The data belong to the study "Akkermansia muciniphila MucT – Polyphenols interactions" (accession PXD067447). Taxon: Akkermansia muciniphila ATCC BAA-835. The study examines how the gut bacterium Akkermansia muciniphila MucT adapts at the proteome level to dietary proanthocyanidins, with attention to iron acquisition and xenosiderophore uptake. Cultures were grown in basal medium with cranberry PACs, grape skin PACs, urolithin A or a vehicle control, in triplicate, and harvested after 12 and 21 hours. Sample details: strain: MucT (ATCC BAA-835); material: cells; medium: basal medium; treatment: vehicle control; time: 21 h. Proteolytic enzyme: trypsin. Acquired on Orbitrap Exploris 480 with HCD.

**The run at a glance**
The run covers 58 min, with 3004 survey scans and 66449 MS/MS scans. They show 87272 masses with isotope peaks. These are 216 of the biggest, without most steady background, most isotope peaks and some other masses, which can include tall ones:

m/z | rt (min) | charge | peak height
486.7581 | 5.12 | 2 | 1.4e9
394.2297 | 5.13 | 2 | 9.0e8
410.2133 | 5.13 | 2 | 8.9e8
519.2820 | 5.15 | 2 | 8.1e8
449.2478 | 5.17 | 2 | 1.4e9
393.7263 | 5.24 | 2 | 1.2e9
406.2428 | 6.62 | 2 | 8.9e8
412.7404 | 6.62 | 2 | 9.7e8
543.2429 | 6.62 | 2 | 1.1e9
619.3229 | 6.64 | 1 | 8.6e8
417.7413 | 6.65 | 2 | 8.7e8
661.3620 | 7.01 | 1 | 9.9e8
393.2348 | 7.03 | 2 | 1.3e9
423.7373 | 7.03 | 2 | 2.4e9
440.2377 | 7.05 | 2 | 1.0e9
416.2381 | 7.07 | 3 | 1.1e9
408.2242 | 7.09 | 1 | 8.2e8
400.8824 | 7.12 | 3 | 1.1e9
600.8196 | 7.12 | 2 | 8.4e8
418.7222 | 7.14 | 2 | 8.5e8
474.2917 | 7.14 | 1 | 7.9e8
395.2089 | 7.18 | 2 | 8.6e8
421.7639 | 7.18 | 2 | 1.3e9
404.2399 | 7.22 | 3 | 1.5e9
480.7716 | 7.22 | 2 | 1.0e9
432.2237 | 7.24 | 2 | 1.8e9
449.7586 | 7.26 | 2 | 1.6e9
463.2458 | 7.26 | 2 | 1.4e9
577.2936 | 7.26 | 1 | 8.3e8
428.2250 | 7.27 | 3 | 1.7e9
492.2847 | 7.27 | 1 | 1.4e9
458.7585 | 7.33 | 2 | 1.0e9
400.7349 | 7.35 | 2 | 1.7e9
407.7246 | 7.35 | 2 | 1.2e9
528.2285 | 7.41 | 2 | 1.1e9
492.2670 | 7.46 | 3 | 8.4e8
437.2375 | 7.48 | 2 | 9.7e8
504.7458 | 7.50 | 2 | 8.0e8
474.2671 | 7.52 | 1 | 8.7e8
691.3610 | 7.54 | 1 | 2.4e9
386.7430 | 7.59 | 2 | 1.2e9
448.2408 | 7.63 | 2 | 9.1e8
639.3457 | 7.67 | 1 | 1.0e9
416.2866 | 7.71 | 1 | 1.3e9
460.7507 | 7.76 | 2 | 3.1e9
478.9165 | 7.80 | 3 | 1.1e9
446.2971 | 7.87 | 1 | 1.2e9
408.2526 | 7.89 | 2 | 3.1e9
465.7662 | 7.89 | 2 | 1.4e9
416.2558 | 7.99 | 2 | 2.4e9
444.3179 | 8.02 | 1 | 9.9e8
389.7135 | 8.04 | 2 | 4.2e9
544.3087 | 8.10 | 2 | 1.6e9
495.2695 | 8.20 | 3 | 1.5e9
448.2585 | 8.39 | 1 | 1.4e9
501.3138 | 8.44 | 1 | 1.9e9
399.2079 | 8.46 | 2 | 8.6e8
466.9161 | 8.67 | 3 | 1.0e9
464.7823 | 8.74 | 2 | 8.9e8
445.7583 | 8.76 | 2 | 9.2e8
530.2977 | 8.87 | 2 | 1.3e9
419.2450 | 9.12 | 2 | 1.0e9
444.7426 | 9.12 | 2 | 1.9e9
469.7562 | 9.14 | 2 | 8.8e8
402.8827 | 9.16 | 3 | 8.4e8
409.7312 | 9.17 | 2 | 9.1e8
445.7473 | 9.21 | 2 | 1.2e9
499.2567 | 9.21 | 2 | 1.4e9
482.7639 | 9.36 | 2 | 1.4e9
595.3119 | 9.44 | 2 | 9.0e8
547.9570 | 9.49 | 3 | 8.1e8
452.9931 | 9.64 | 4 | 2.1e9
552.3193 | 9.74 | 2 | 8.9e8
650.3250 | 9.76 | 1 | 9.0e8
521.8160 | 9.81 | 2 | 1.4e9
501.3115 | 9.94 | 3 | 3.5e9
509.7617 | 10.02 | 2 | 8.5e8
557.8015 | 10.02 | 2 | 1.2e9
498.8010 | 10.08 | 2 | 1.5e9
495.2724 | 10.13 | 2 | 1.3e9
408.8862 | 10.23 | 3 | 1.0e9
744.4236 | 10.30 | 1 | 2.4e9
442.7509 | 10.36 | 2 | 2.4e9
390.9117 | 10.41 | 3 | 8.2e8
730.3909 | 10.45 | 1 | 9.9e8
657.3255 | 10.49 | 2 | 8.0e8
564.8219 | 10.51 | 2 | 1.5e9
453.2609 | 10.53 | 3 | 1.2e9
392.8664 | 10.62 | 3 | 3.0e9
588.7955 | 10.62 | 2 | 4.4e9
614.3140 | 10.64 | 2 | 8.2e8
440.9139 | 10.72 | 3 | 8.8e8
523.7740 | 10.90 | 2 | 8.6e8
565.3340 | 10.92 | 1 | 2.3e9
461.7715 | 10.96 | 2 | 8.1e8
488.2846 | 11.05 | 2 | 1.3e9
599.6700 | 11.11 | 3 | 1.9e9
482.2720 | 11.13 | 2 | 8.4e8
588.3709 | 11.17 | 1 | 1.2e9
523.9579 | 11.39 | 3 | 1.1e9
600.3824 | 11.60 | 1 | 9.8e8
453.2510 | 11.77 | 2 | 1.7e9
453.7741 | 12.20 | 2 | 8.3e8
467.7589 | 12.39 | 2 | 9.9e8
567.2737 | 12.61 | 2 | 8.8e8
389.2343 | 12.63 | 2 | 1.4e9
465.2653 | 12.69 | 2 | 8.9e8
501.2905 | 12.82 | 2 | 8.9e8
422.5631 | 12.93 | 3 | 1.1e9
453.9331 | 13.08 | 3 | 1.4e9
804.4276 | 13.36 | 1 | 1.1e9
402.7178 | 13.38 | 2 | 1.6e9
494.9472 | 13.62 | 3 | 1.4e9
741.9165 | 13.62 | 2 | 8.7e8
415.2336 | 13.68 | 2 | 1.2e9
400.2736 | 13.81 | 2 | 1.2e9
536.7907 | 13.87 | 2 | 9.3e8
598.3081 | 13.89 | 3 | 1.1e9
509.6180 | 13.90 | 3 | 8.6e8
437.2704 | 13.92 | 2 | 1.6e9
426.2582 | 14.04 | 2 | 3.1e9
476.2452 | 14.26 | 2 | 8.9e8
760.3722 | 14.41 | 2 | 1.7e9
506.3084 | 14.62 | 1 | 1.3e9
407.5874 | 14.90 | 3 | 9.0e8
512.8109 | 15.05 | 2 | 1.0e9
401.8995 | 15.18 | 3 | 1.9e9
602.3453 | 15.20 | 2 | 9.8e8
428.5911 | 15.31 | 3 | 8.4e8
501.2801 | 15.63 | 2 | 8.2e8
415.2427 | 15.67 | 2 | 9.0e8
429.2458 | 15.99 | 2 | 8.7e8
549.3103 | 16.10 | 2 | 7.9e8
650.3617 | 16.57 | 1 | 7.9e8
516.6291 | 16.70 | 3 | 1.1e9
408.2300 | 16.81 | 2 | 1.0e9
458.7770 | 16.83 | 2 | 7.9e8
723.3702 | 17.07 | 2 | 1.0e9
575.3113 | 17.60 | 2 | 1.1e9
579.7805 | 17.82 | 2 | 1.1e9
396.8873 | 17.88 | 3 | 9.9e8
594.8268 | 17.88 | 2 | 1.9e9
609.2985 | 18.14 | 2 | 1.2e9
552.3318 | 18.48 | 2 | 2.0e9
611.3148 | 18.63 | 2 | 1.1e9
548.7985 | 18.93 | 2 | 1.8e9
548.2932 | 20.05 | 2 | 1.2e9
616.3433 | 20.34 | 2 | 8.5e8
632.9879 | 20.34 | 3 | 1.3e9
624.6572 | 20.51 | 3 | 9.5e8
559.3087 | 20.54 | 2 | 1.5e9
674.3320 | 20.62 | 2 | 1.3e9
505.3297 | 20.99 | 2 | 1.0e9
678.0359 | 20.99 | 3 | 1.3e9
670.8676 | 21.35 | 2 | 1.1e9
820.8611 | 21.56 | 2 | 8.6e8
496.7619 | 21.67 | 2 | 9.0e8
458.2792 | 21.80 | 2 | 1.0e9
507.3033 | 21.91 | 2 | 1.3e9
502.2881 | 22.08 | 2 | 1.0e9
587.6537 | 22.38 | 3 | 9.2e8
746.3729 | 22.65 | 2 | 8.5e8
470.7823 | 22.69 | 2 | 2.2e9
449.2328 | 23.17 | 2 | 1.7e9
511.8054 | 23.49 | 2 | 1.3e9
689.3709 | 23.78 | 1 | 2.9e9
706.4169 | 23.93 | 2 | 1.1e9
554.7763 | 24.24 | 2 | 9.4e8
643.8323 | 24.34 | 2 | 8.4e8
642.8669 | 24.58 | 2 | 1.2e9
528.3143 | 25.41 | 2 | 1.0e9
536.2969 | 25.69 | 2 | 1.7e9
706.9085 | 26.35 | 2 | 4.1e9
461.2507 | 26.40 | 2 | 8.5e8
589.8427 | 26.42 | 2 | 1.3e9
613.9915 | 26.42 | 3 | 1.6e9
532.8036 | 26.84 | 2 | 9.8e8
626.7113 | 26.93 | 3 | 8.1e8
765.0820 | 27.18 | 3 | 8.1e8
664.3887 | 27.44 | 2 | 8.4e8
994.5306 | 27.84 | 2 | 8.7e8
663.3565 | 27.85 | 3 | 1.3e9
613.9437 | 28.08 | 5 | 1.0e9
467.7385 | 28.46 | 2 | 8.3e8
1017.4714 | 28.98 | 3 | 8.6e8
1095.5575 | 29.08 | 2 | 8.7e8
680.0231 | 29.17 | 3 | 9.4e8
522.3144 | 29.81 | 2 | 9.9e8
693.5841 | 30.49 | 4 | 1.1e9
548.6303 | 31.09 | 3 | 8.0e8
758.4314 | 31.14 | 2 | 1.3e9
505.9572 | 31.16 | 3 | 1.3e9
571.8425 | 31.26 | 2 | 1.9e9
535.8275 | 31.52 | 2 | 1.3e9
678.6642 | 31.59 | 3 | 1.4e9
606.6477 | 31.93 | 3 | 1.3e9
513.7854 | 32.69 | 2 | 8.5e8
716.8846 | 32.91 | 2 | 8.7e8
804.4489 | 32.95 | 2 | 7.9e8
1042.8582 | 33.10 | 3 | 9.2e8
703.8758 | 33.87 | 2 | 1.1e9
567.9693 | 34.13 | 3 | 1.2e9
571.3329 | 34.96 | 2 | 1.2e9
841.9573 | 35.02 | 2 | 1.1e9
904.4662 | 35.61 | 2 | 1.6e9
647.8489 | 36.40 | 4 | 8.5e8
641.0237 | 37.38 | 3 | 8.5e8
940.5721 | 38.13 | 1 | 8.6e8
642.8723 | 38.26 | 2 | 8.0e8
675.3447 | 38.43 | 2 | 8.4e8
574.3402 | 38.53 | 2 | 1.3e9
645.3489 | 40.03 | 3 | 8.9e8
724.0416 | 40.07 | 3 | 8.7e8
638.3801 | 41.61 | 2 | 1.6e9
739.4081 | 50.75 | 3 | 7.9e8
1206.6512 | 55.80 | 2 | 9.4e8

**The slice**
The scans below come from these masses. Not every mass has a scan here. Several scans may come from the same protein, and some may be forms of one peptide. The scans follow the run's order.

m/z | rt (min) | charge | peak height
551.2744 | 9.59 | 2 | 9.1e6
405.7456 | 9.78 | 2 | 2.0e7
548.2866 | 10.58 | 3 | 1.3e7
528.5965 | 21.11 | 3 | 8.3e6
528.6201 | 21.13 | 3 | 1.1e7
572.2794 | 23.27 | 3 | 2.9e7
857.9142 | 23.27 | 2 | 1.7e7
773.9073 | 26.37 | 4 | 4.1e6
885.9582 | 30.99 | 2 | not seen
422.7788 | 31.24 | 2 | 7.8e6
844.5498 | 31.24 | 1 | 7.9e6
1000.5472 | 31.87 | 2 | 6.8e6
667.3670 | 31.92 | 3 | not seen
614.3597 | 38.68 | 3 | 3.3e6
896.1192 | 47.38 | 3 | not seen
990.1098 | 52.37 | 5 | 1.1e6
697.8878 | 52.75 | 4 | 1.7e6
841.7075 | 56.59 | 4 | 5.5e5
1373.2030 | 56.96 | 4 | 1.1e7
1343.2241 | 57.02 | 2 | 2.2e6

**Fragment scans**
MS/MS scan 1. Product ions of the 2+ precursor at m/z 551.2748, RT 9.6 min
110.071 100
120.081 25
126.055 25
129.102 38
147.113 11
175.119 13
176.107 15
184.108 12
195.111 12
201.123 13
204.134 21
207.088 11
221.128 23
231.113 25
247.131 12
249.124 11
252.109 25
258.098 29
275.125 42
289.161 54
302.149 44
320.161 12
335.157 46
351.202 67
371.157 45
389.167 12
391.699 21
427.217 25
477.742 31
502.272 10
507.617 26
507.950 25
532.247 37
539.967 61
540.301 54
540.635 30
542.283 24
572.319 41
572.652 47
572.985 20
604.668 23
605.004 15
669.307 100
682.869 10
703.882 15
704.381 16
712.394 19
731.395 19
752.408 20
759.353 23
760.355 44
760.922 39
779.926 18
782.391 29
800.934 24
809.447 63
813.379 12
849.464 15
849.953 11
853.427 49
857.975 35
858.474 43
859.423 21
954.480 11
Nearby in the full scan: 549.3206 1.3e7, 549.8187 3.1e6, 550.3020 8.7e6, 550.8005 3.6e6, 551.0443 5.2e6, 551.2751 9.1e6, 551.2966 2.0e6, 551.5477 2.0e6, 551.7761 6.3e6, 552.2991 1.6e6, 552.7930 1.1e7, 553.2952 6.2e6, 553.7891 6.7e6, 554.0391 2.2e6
Likeliest peptide: FTAIHQDNR, confident, 99%
From: Glycosyl transferase family 2 (Amuc_2094, B2UPM5)
Annotated peaks: imm. H at 110.071 | y5 at 669.307 | y2 at 289.161 | y7 at 853.427 | y5^2 at 335.157 | b3-H2O at 302.149 | y4 at 532.247 | y8^2 at 477.742 | y6 at 782.391 | b2-H2O at 231.113 | imm. F at 120.081 | y7^2 at 427.217 | a2 at 221.128 | y6^2 at 391.699 | y1 at 175.119 | b3 at 320.161 | b2 at 249.124 | y8 at 954.480

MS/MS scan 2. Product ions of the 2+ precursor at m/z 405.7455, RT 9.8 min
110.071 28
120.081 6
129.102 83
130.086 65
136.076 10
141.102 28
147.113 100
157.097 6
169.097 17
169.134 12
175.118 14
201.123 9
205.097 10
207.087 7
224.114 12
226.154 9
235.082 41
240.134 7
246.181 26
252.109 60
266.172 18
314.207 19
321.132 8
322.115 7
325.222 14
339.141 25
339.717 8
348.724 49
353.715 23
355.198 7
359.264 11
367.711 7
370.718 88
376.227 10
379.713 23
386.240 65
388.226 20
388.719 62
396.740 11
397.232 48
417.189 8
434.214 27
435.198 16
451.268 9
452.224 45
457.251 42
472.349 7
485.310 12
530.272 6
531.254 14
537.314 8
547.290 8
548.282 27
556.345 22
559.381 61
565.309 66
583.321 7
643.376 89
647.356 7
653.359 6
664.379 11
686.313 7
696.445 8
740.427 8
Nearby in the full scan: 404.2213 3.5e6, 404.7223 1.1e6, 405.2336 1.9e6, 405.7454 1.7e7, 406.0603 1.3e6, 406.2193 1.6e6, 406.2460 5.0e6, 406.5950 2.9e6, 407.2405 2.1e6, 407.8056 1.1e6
Likeliest peptide: NHSILVK, confident, 99%
From: Aminotransferase (Amuc_1749, B2UML1)
Annotated peaks: y1 at 147.113 | y1-H2O at 129.102 | b5 at 565.309 | y1-NH3 at 130.086 | y5 at 559.381 | b2 at 252.109 | y6^2 at 348.724 | precursor-NH3^2 at 397.232 | b4 at 452.224 | b2-NH3 at 235.082 | imm. H at 110.071 | b4-H2O at 434.214 | b5-NH3 at 548.282 | y2 at 246.181 | b3 at 339.141 | internal SIL at 314.207 | b4-NH3 at 435.198 | a2 at 224.114 | y3 at 359.264 | b6 at 664.379 | precursor-H2O^2 at 396.740 | internal SI at 201.123 | internal HSIL at 451.268 | a5 at 537.314 | y6-H2O^2 at 339.717 | b3-H2O at 321.132 | y6 at 696.445 | b6-NH3 at 647.356 | b3-NH3 at 322.115 | y4 at 472.349

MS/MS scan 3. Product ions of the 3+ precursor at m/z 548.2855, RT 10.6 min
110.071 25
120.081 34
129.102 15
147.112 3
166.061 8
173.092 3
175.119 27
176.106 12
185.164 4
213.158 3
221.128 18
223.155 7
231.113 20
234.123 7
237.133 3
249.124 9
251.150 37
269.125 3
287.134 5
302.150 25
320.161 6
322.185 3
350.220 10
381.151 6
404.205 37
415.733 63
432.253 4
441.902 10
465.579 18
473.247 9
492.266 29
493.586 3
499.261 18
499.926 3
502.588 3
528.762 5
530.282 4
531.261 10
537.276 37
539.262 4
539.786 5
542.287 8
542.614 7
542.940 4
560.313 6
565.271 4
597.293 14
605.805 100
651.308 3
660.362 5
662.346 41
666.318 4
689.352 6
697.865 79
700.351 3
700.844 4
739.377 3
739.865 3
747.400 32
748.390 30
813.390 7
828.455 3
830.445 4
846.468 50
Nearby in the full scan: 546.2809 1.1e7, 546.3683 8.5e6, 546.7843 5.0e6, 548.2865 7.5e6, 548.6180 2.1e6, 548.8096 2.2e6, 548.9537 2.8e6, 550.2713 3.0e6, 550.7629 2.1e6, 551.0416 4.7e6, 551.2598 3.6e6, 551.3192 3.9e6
Relative to scan 1, this peptide measures about 541.30 Da heavier. Recurring here: scan 1's b2, b3 and y1. Moved by the same mass, divided by the ion's charge: that scan's y5^2 to 605.805 (y11^2 here), y6^2 to 662.346 (y12^2 here), y7^2 to 697.865 (y13^2 here), y8^2 to 748.390 (y14^2 here).
Likeliest peptide: FTAIHQDNRGVSAAR, confident, 99%
From: Glycosyl transferase family 2 (Amuc_2094, B2UPM5)
Annotated peaks: y11^2 at 605.805 | y13^2 at 697.865 | y8^2 at 415.733 | y12^2 at 662.346 | internal IH at 251.150 | y10^2 at 537.276 | imm. F at 120.081 | y14^2 at 748.390 | y1 at 175.119 | b3-H2O at 302.150 | imm. H at 110.071 | b2-H2O at 231.113 | y13^3 at 465.579 | y14^3 at 499.261 | a2 at 221.128 | y11-NH3^2 at 597.293 | y12^3 at 441.902 | b2 at 249.124 | y9^2 at 473.247 | b7 at 813.390 | internal IH-CO at 223.155 | precursor-NH3^3 at 542.614 | y13-NH3^2 at 689.352 | internal HQD at 381.151 | b3 at 320.161 | y6 at 560.313 | y10-NH3^2 at 528.762 | internal AIH at 322.185 | internal TA at 173.092

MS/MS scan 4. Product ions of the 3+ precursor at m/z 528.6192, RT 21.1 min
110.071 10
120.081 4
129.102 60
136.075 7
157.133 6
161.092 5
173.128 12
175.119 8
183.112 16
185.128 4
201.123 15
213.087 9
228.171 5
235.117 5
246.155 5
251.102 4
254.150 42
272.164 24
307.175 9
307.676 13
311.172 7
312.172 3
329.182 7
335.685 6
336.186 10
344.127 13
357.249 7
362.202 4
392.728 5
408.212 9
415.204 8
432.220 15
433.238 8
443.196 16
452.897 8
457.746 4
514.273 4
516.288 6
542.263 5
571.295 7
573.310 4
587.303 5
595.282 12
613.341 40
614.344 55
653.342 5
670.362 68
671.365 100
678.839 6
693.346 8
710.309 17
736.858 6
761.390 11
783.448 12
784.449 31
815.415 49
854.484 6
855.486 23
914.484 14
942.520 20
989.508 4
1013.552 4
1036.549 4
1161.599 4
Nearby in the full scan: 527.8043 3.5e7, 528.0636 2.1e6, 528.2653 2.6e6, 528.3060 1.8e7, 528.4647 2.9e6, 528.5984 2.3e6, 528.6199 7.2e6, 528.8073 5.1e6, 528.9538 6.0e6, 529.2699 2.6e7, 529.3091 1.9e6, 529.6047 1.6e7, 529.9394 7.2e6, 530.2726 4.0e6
Likeliest peptide: VKPDMVVPFHTASR, probable, 90%
From: Aminotransferase (Amuc_1749, B2UML1)
Annotated peaks: b6 at 670.362 | y7 at 815.415 | internal PDMV at 443.196 | y8 at 914.484 | internal PDM at 344.127 | imm. H at 110.071 | y7^2 at 408.212 | y1 at 175.119 | y12^3 at 452.897 | b5 at 571.295 | y12^2 at 678.839 | b6^2 at 335.685 | internal PDMVV at 542.263 | b2 at 228.171 | y8^2 at 457.746 | imm. F at 120.081 | b9 at 1013.552
Probable second peptide in the scan: TSPHPALGIDYGEAR/3 at m/z 528.60, with y2 at 246.155 | y4 at 432.220 | y5 at 595.282 | y6 at 710.309 | b8 at 761.390 | b10 at 989.508

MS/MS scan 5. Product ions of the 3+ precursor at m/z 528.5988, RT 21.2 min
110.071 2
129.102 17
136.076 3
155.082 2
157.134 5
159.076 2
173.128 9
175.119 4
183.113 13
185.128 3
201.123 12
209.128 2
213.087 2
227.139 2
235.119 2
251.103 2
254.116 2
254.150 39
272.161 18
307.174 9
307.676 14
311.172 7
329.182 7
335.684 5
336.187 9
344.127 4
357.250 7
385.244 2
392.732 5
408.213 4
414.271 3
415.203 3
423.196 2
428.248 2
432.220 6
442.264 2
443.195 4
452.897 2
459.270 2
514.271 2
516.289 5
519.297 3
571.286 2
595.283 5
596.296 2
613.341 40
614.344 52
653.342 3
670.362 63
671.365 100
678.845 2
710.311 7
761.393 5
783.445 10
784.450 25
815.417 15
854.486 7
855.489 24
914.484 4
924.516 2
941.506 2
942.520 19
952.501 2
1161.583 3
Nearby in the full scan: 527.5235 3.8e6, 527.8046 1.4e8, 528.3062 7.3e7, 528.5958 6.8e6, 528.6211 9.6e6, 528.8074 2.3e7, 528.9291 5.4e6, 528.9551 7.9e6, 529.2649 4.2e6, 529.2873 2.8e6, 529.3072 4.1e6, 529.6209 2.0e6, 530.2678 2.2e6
Likeliest peptide: TSPHPALGIDYGEAR, probable, 90%
From: Putative pre-16S rRNA nuclease (Amuc_1191, B2URD1)
Annotated peaks: y6 at 710.311 | y4 at 432.220 | b8 at 761.393 | y5 at 595.283 | y1 at 175.119 | y11 at 1161.583 | imm. Y at 136.076 | b12-H2O^2 at 596.296 | b4 at 423.196 | imm. H at 110.071
Probable second peptide in the scan: LSALGPGGLNR/2 at m/z 527.80, with b2 at 201.123 | b3 at 272.161 | b4 at 385.244 | b5 at 442.264 | y4 at 459.270 | y5 at 516.289 | y6 at 613.341 | y7 at 670.362 | y8 at 783.445 | y9 at 854.486

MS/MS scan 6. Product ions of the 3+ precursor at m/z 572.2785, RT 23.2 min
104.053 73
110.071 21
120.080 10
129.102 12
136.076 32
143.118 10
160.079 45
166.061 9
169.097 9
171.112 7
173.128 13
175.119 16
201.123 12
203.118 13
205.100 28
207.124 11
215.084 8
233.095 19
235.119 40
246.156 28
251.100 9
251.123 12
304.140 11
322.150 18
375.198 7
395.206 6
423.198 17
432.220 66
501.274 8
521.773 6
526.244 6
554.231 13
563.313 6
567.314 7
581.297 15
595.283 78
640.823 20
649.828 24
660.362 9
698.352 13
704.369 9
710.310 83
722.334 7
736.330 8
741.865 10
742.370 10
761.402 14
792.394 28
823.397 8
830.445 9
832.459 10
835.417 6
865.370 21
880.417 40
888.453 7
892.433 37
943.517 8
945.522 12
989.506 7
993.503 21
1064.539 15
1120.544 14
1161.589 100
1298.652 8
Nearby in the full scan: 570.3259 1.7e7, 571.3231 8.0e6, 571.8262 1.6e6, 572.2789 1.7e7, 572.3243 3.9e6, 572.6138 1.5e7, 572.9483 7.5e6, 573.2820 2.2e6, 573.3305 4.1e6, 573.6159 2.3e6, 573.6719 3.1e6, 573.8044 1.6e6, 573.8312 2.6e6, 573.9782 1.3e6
Relative to scan 5, the neutral mass is about 131.04 Da heavier. Shared peaks include that scan's y1, y4, y5, y6 and y11. Shifted by that mass: that scan's b8 to 892.433 (b9 here).
Likeliest peptide: MTSPHPALGIDYGEAR, confident, 99%
From: Putative pre-16S rRNA nuclease (Amuc_1191, B2URD1)
Annotated peaks: y11 at 1161.589 | y6 at 710.310 | y5 at 595.283 | imm. M at 104.053 | y4 at 432.220 | y8 at 880.417 | internal PH at 235.119 | b9 at 892.433 | imm. Y at 136.076 | a2 at 205.100 | y2 at 246.156 | y15^2 at 792.394 | y12^2 at 649.828 | imm. H at 110.071 | y9 at 993.503 | y12-H2O^2 at 640.823 | b2 at 233.095 | internal SPH at 322.150 | internal TSPH at 423.198 | y1 at 175.119 | y10 at 1064.539 | y11^2 at 581.297 | b11 at 1120.544 | y13^2 at 698.352 | internal PH-CO at 207.124 | internal SPH-H2O at 304.140 | internal LG-CO at 143.118 | y14^2+i at 742.370 | y14^2 at 741.865 | internal PA at 169.097 | b2-H2O at 215.084 | y7 at 823.397 | y12 at 1298.652 | internal LG at 171.112 | internal PALGID at 567.314 | y3 at 375.198 | b7 at 722.334 | b8 at 835.417

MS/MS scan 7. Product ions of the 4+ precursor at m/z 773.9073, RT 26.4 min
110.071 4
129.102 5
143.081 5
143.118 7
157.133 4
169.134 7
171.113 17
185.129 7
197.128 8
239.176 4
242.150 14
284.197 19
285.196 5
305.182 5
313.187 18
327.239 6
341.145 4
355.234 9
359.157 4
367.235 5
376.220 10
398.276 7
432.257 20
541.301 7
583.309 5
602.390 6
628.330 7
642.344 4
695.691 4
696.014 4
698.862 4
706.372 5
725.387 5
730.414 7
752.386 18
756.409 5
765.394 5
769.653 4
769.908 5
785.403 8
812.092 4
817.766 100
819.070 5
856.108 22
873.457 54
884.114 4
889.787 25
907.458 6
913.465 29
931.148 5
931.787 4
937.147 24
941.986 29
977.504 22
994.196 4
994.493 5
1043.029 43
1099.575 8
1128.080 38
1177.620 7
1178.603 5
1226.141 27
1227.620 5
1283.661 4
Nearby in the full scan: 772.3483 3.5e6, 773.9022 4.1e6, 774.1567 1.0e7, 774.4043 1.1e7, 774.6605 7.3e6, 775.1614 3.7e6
Likeliest peptide: IGIAATDPVGIMAHPVETIHRHQTDGISR, confident, 99%
From: Putative pre-16S rRNA nuclease (Amuc_1191, B2URD1)
Annotated peaks: y22^3 at 817.766 | y15^2 at 873.457 | y18^2 at 1043.029 | y20^2 at 1128.080 | y8 at 913.465 | y16^2 at 941.986 | y22^2 at 1226.141 | y24^3 at 889.787 | y26^3 at 937.147 | y23^3 at 856.108 | y17^2 at 977.504 | y4 at 432.257 | b3 at 284.197 | internal GIAA at 313.187 | y20^3 at 752.386 | b2 at 171.113 | internal GIA at 242.150 | b4 at 355.234 | internal PV at 197.128 | y19^2 at 1099.575 | y21^3 at 785.403 | a2 at 143.118 | internal IA at 185.129 | y21^2 at 1177.620 | y16^3 at 628.330 | internal PV-CO at 169.134 | a4 at 327.239 | internal PVGI at 367.235 | internal AA at 143.081 | precursor-NH3^4+i at 769.908 | internal AATD at 359.157 | y18^3 at 695.691 | internal IA-CO at 157.133 | b7 at 642.344 | imm. H at 110.071 | y23^2 at 1283.661 | precursor-NH3^4 at 769.653

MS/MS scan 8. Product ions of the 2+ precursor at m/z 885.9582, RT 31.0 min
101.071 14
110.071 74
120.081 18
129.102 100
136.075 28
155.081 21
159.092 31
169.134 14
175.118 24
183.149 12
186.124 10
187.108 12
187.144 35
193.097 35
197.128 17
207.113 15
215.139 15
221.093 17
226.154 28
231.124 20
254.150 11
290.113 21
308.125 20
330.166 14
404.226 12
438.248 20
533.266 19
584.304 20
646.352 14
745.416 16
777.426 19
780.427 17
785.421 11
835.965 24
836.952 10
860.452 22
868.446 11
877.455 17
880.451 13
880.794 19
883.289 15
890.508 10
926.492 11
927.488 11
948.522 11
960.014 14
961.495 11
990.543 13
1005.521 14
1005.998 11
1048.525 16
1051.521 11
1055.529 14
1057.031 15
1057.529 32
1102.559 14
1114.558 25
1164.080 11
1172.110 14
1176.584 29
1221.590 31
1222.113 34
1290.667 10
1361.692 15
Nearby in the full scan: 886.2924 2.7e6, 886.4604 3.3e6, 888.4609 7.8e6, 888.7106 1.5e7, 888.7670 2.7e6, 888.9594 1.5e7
Likeliest peptide: none found

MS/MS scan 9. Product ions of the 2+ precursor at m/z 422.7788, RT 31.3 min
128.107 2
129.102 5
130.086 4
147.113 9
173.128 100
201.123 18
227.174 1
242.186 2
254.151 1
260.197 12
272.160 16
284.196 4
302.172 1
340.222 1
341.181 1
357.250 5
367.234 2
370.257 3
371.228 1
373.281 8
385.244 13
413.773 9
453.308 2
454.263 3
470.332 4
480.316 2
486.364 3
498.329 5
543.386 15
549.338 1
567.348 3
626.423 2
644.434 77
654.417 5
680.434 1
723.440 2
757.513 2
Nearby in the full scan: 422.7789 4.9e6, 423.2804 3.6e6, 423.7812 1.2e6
Likeliest peptide: SLTGLLLK, confident, 99%
From: Aminotransferase (Amuc_1749, B2UML1)
Annotated peaks: a2 at 173.128 | y6 at 644.434 | b2 at 201.123 | internal LTG at 272.160 | y5 at 543.386 | internal LTGL at 385.244 | y2 at 260.197 | precursor-H2O^2 at 413.773 | y1 at 147.113 | y3 at 373.281 | y1-H2O at 129.102 | y1-NH3 at 130.086 | internal GLL at 284.196 | y4 at 486.364 | b6-H2O at 567.348 | y7-H2O^2 at 370.257 | b5-H2O at 454.263 | y7 at 757.513 | y6-H2O at 626.423 | y2-H2O at 242.186 | b3 at 302.172 | internal LL at 227.174 | b4-H2O at 341.181 | b7-H2O at 680.434 | internal LTG-H2O at 254.151

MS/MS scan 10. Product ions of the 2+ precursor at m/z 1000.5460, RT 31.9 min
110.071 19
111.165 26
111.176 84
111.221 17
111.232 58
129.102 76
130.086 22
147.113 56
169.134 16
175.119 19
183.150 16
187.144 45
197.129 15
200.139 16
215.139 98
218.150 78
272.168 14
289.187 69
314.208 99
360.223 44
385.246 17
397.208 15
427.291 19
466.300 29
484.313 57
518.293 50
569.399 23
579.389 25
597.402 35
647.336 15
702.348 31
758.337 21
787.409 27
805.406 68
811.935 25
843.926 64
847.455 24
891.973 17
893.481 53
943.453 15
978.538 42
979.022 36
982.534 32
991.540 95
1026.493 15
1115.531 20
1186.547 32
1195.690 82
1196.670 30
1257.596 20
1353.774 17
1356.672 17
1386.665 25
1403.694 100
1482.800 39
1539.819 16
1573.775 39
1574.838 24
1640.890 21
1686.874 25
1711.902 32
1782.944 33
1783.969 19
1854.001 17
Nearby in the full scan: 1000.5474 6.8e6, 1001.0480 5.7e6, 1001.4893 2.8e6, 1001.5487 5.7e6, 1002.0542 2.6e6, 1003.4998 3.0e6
Likeliest peptide: TLVLGLPVRMDGTEGTAAAK, likely, 70%; else TLVLGIPVRMDGTEGTAAAK, unlikely, 30%
These differ only by I and L, which have the same mass.
From: Putative pre-16S rRNA nuclease (Amuc_1191, B2URD1)
Annotated peaks (best match): y14 at 1403.694 | b3 at 314.208 | b2 at 215.139 | precursor-H2O^2 at 991.540 | b11 at 1195.690 | y2 at 218.150 | y1-H2O at 129.102 | y3 at 289.187 | y9 at 805.406 | b5 at 484.313 | y1 at 147.113 | y18^2 at 893.481 | y6 at 518.293 | a2 at 187.144 | y4 at 360.223 | b14 at 1482.800 | b6 at 597.402 | b18 at 1782.944 | b17 at 1711.902 | y14^2 at 702.348 | b5-H2O at 466.300 | y16^2 at 787.409 | y14-NH3 at 1386.665 | b16-H2O^2 at 811.935 | b6-H2O at 579.389 | y17 at 1686.874 | b17-H2O^2 at 847.455 | a6 at 569.399 | y1-NH3 at 130.086 | b4 at 427.291 | b18^2 at 891.973 | b15 at 1539.819 | y2-H2O at 200.139 | b2-H2O at 197.129 | y7 at 647.336

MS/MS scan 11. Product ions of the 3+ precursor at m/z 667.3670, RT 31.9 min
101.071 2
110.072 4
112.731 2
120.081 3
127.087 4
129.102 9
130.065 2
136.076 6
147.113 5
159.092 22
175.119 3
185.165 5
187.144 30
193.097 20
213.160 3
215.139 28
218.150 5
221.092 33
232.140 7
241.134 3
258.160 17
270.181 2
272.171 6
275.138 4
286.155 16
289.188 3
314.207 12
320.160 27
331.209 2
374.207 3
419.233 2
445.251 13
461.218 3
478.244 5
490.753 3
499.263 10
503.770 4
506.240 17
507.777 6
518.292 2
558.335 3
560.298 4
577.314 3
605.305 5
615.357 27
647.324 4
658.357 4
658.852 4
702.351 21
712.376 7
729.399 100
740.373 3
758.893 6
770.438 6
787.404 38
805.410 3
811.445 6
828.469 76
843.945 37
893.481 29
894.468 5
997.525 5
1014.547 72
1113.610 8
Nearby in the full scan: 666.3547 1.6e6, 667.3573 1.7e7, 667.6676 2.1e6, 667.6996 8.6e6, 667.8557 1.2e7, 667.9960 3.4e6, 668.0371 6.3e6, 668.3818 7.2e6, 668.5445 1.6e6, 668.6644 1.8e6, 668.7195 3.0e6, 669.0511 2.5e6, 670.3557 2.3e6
Likeliest peptide: TLVLGLPVRMDGTEGTAAAK, likely, 70%; else TLVLGIPVRMDGTEGTAAAK, unlikely, 30%
These differ only by I and L, which have the same mass.
From: Putative pre-16S rRNA nuclease (Amuc_1191, B2URD1)
Annotated peaks (best match): y16^2 at 787.404 | y17^2 at 843.945 | a2 at 187.144 | y18^2 at 893.481 | b2 at 215.139 | y14^2 at 702.351 | b3 at 314.207 | y1-H2O at 129.102 | y15^2 at 758.893 | y2 at 218.150 | y1 at 147.113 | y3 at 289.188 | y9 at 805.410 | y6 at 518.292 | internal VLG at 270.181
Probable second peptide in the scan: GYVWVNGINVGR/2 at m/z 667.36, with y1 at 175.119 | b2 at 221.092 | y2 at 232.140 | b3 at 320.160 | y3 at 331.209 | y4 at 445.251 | b4 at 506.240 | y5 at 558.335 | b5 at 605.305 | y6 at 615.357 | y7 at 729.399 | y8 at 828.469 | y9 at 1014.547 | y10 at 1113.610

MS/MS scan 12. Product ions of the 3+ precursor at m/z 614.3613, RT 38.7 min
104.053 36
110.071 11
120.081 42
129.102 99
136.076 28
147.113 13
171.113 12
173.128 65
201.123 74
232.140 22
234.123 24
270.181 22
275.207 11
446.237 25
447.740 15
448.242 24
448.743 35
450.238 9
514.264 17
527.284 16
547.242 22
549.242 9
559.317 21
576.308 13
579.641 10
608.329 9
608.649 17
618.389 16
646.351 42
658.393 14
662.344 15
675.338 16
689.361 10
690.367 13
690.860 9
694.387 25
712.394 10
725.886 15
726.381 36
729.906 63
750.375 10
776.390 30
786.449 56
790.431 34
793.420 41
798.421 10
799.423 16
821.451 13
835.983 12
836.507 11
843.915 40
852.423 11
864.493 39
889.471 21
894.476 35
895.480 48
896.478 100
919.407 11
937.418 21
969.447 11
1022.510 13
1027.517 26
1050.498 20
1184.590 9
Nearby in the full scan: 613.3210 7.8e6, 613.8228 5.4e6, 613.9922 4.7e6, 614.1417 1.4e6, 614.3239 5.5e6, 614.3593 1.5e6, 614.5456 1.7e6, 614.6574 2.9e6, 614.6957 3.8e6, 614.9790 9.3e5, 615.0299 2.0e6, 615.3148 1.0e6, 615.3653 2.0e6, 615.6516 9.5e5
Likeliest peptide: LGVLASADRELAAWIKK, probable, 90%
From: Aminotransferase (Amuc_1749, B2UML1)
Annotated peaks: y1-H2O at 129.102 | y13^2 at 729.906 | y14^2 at 786.449 | y16^2 at 864.493 | y12^2 at 694.387 | b3 at 270.181 | y1 at 147.113 | y15^2 at 835.983 | b2 at 171.113 | y2 at 275.207
Probable second peptide in the scan: NFKAEVYVLTKEEGGR/3 at m/z 613.99, with y2 at 232.140 | y5 at 547.242 | y6 at 675.338 | b6 at 689.361 | y7 at 776.390 | b7 at 852.423 | y8 at 889.471

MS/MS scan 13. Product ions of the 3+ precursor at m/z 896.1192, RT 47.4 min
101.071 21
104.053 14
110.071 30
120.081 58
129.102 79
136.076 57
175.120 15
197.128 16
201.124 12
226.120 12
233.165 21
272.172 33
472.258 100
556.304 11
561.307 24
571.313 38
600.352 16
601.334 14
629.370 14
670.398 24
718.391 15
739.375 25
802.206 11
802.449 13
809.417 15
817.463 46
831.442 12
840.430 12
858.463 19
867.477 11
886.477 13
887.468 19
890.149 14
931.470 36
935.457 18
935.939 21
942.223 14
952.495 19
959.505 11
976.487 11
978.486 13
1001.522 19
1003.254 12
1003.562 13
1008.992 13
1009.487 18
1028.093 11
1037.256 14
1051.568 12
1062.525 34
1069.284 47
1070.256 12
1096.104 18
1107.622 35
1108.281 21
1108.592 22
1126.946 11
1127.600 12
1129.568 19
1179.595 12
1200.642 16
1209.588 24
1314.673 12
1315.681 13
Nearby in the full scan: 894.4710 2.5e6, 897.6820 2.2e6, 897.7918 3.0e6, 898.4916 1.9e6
Likeliest peptide: VPFLNVFPSQANYFMCEVKPPMK, probable, 90%
From: Aminotransferase (Amuc_1749, B2UML1)
Annotated peaks: y4 at 472.258 | y1-H2O at 129.102 | imm. F at 120.081 | imm. Y at 136.076 | b7 at 817.463 | b5 at 571.313 | y8 at 931.470 | y9 at 1062.525 | b6 at 670.398 | y10 at 1209.588 | imm. Q at 101.071 | y16^2 at 935.457 | y17^2+i at 1009.487 | y5 at 600.352 | b11 at 1200.642 | b2 at 197.128 | internal PFLNVF at 718.391 | imm. M at 104.053 | y17^2 at 1008.992 | b12+i at 1315.681 | b12 at 1314.673

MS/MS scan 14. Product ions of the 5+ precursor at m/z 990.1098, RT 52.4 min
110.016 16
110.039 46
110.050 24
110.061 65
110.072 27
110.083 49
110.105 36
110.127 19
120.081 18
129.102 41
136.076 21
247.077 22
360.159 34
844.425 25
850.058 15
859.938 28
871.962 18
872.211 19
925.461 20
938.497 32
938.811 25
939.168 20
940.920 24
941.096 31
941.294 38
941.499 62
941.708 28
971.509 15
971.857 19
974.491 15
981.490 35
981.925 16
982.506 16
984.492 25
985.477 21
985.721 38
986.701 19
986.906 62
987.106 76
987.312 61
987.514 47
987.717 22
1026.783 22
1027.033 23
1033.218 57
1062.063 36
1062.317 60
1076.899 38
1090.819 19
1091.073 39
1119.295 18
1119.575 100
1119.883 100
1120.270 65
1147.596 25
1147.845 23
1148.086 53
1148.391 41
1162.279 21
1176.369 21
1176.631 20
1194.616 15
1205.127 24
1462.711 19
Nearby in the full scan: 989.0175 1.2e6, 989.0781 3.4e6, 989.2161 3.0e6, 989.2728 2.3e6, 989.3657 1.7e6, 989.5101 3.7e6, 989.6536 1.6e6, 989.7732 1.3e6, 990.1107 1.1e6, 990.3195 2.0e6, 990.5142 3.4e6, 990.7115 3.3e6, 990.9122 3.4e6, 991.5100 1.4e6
Likeliest peptide: unidentified

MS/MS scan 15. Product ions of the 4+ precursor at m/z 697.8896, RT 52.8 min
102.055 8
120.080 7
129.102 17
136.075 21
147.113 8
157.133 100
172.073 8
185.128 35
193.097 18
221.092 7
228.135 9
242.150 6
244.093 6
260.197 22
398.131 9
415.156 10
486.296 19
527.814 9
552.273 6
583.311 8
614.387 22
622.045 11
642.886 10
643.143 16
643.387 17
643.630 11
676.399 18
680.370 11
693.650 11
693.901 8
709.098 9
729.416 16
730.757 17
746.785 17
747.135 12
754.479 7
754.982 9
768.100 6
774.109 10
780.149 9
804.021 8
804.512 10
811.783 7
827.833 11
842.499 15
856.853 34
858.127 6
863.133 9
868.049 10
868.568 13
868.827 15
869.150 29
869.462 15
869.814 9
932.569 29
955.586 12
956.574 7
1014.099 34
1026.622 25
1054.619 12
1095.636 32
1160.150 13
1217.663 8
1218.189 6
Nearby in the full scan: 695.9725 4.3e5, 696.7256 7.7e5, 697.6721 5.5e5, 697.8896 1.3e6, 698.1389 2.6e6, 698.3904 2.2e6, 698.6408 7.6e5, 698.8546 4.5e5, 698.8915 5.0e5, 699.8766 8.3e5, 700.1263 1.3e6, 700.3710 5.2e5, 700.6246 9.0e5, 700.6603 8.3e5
Likeliest peptide: ALGNNEYYEQVLRVIALLDKPEIK, confident, 99%
From: Aminotransferase (Amuc_1749, B2UML1)
Annotated peaks: a2 at 157.133 | b2 at 185.128 | y17^2 at 1014.099 | y18^2 at 1095.636 | y16^2 at 932.569 | y9 at 1026.622 | y5 at 614.387 | y2 at 260.197 | imm. Y at 136.075 | y4 at 486.296 | y17^3 at 676.399 | y18^3 at 730.757 | y1-H2O at 129.102 | y6 at 729.416 | y7 at 842.499 | y19^2 at 1160.150 | y8 at 955.586 | y16^3 at 622.045 | internal GNNE at 415.156 | y15^2 at 868.049 | y13^2+i at 754.982 | internal QV at 228.135 | y1 at 147.113 | y14^2 at 804.021 | internal GN at 172.073 | imm. E at 102.055 | y13^2 at 754.479 | y20^3 at 811.783 | internal NE at 244.093 | b3 at 242.150

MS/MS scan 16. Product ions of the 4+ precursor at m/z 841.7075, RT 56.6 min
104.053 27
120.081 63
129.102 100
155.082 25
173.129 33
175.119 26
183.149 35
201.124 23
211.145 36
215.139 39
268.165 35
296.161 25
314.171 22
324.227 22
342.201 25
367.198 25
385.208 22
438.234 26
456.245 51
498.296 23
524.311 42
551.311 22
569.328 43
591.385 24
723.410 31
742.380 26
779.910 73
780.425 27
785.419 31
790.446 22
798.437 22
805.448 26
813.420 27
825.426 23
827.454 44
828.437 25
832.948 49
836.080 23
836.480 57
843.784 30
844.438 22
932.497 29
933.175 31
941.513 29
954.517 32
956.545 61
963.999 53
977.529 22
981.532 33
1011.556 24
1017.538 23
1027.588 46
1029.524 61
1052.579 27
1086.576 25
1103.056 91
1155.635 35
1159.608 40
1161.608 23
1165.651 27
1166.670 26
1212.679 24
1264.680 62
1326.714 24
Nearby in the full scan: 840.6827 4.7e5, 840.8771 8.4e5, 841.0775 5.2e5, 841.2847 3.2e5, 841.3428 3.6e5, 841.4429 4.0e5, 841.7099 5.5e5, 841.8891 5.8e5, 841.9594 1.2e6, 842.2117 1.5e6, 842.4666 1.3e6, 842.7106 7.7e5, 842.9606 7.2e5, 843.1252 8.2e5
Likeliest peptide: ELAAALPGLPLIFMDECLTTVIAQEKLHAAGK, probable, 90%
From: Putative pre-16S rRNA nuclease (Amuc_1191, B2URD1)
Annotated peaks: y1-H2O at 129.102 | y20^2 at 1103.056 | imm. F at 120.081 | y23^2 at 1264.680 | y19^2 at 1029.524 | b9 at 836.480 | y18^2 at 963.999 | b5 at 456.245 | y16-H2O^2 at 832.948 | b6 at 569.328 | y21^2 at 1159.608 | a2 at 215.139 | internal LP at 211.145 | internal LP-CO at 183.149 | internal LPG at 268.165 | internal TV-CO at 173.129 | y9 at 981.532 | b8 at 723.410 | y26^3 at 932.497 | y10 at 1052.579 | y11 at 1165.651 | imm. M at 104.053 | b5-H2O at 438.234 | internal PG at 155.082 | b4-H2O at 367.198 | b3-H2O at 296.161 | internal PGLPLI at 591.385 | y29^3 at 1017.538 | internal TV at 201.124 | b4 at 385.208 | b3 at 314.171 | b6-H2O at 551.311 | internal LPL at 324.227

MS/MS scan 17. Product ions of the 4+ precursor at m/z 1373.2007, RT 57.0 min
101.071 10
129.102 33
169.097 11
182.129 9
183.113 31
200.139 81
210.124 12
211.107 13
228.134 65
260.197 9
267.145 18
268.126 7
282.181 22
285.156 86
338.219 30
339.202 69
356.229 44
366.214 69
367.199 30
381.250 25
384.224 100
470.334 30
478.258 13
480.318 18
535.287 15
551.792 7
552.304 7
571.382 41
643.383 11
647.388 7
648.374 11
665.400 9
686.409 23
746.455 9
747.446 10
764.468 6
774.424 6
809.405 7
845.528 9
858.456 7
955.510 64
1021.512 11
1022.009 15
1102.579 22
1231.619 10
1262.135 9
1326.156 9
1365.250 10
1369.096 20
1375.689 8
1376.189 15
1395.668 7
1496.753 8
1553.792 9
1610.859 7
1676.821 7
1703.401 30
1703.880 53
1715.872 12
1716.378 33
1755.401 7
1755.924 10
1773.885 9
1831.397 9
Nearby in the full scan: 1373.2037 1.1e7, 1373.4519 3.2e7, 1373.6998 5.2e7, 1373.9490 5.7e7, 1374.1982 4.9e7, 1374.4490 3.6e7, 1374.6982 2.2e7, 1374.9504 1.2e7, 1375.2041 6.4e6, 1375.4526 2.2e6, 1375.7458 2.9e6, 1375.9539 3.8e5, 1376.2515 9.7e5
Likeliest peptide: unidentified

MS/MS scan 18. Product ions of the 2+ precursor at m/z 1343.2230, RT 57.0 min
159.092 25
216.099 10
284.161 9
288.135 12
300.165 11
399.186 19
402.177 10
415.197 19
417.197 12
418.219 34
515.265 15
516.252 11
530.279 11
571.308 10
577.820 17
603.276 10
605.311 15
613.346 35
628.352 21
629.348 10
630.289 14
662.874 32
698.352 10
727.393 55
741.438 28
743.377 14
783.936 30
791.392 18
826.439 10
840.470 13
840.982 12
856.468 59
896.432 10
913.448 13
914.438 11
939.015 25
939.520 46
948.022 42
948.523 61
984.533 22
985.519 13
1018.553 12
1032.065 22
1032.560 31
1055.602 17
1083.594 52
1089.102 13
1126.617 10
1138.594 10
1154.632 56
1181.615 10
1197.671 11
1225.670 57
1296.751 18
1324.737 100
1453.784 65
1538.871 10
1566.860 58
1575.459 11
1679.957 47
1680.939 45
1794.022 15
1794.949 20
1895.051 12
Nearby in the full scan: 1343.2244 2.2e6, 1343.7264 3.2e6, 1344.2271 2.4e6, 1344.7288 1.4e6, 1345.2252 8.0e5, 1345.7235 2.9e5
Likeliest peptide: NFRPIIDQVAAVEILNTWLDSTLG, confident, 99%
From: Putative pre-16S rRNA nuclease (Amuc_1191, B2URD1)
Annotated peaks: b12 at 1324.737 | b13 at 1453.784 | b17^2+i at 948.523 | b7 at 856.468 | b14 at 1566.860 | b11 at 1225.670 | b10 at 1154.632 | b13^2 at 727.393 | b9 at 1083.594 | b15 at 1679.957 | b17-NH3^2 at 939.520 | b17^2 at 948.022 | b3 at 418.219 | b12^2 at 662.874 | b18-NH3^2 at 1032.560 | b14^2 at 783.936 | b6 at 741.438 | imm. W at 159.092 | b17-H2O^2 at 939.015 | b8 at 984.533 | b18-H2O^2 at 1032.065 | b5 at 628.352 | internal WLD at 415.197 | y7 at 791.392 | a9 at 1055.602 | b4 at 515.265 | y6 at 605.311 | b19-NH3^2 at 1089.102 | b15^2 at 840.470 | internal TW at 288.135 | internal LDST at 417.197 | b17 at 1895.051 | a11 at 1197.671 | internal NT at 216.099 | internal NTW at 402.177 | a14 at 1538.871

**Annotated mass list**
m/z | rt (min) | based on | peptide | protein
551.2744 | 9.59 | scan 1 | FTAIHQDNR | Glycosyl transferase family 2 (B2UPM5)
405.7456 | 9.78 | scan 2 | NHSILVK | Aminotransferase (B2UML1)
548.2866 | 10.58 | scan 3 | FTAIHQDNRGVSAAR | Glycosyl transferase family 2 (B2UPM5)
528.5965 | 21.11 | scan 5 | TSPHPALGIDYGEAR | Putative pre-16S rRNA nuclease (B2URD1)
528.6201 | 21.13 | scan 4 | VKPDMVVPFHTASR | Aminotransferase (B2UML1)
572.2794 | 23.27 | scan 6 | MTSPHPALGIDYGEAR | Putative pre-16S rRNA nuclease (B2URD1)
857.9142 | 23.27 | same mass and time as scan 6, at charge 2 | MTSPHPALGIDYGEAR | Putative pre-16S rRNA nuclease (B2URD1)
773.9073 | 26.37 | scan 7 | IGIAATDPVGIMAHPVETIHRHQTDGISR | Putative pre-16S rRNA nuclease (B2URD1)
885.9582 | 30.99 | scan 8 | unlabelled | -
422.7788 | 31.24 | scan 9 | SLTGLLLK | Aminotransferase (B2UML1)
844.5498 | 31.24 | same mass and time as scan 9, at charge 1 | SLTGLLLK | Aminotransferase (B2UML1)
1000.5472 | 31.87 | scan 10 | TLVLGLPVRMDGTEGTAAAK (I or L uncertain) | Putative pre-16S rRNA nuclease (B2URD1)
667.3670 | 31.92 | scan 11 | TLVLGLPVRMDGTEGTAAAK (I or L uncertain) | Putative pre-16S rRNA nuclease (B2URD1)
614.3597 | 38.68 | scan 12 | LGVLASADRELAAWIKK | Aminotransferase (B2UML1)
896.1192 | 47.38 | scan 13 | VPFLNVFPSQANYFMCEVKPPMK | Aminotransferase (B2UML1)
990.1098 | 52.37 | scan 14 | unlabelled | -
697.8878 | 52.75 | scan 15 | ALGNNEYYEQVLRVIALLDKPEIK | Aminotransferase (B2UML1)
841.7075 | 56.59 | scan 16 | ELAAALPGLPLIFMDECLTTVIAQEKLHAAGK | Putative pre-16S rRNA nuclease (B2URD1)
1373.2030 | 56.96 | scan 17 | unlabelled | -
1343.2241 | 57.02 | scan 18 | NFRPIIDQVAAVEILNTWLDSTLG | Putative pre-16S rRNA nuclease (B2URD1)

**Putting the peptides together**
- Scans 1 and 3: 2 peptides of Glycosyl transferase family 2 (Amuc_2094, B2UPM5). These scans cover residues 60-74 of its 334 residues.
- Scans 2, 4, 9, 12, 13 and 15: 6 peptides of Aminotransferase (Amuc_1749, B2UML1). These scans cover residues 197-220, 357-370, 470-486, 532-554 and 557-571 of its 630 residues.
- Scans 5, 6, 7, 10, 11, 16 and 18: 6 peptides of Putative pre-16S rRNA nuclease (Amuc_1191, B2URD1). These scans cover residues 1-45, 57-76, 83-114 and 118-141 of its 141 residues.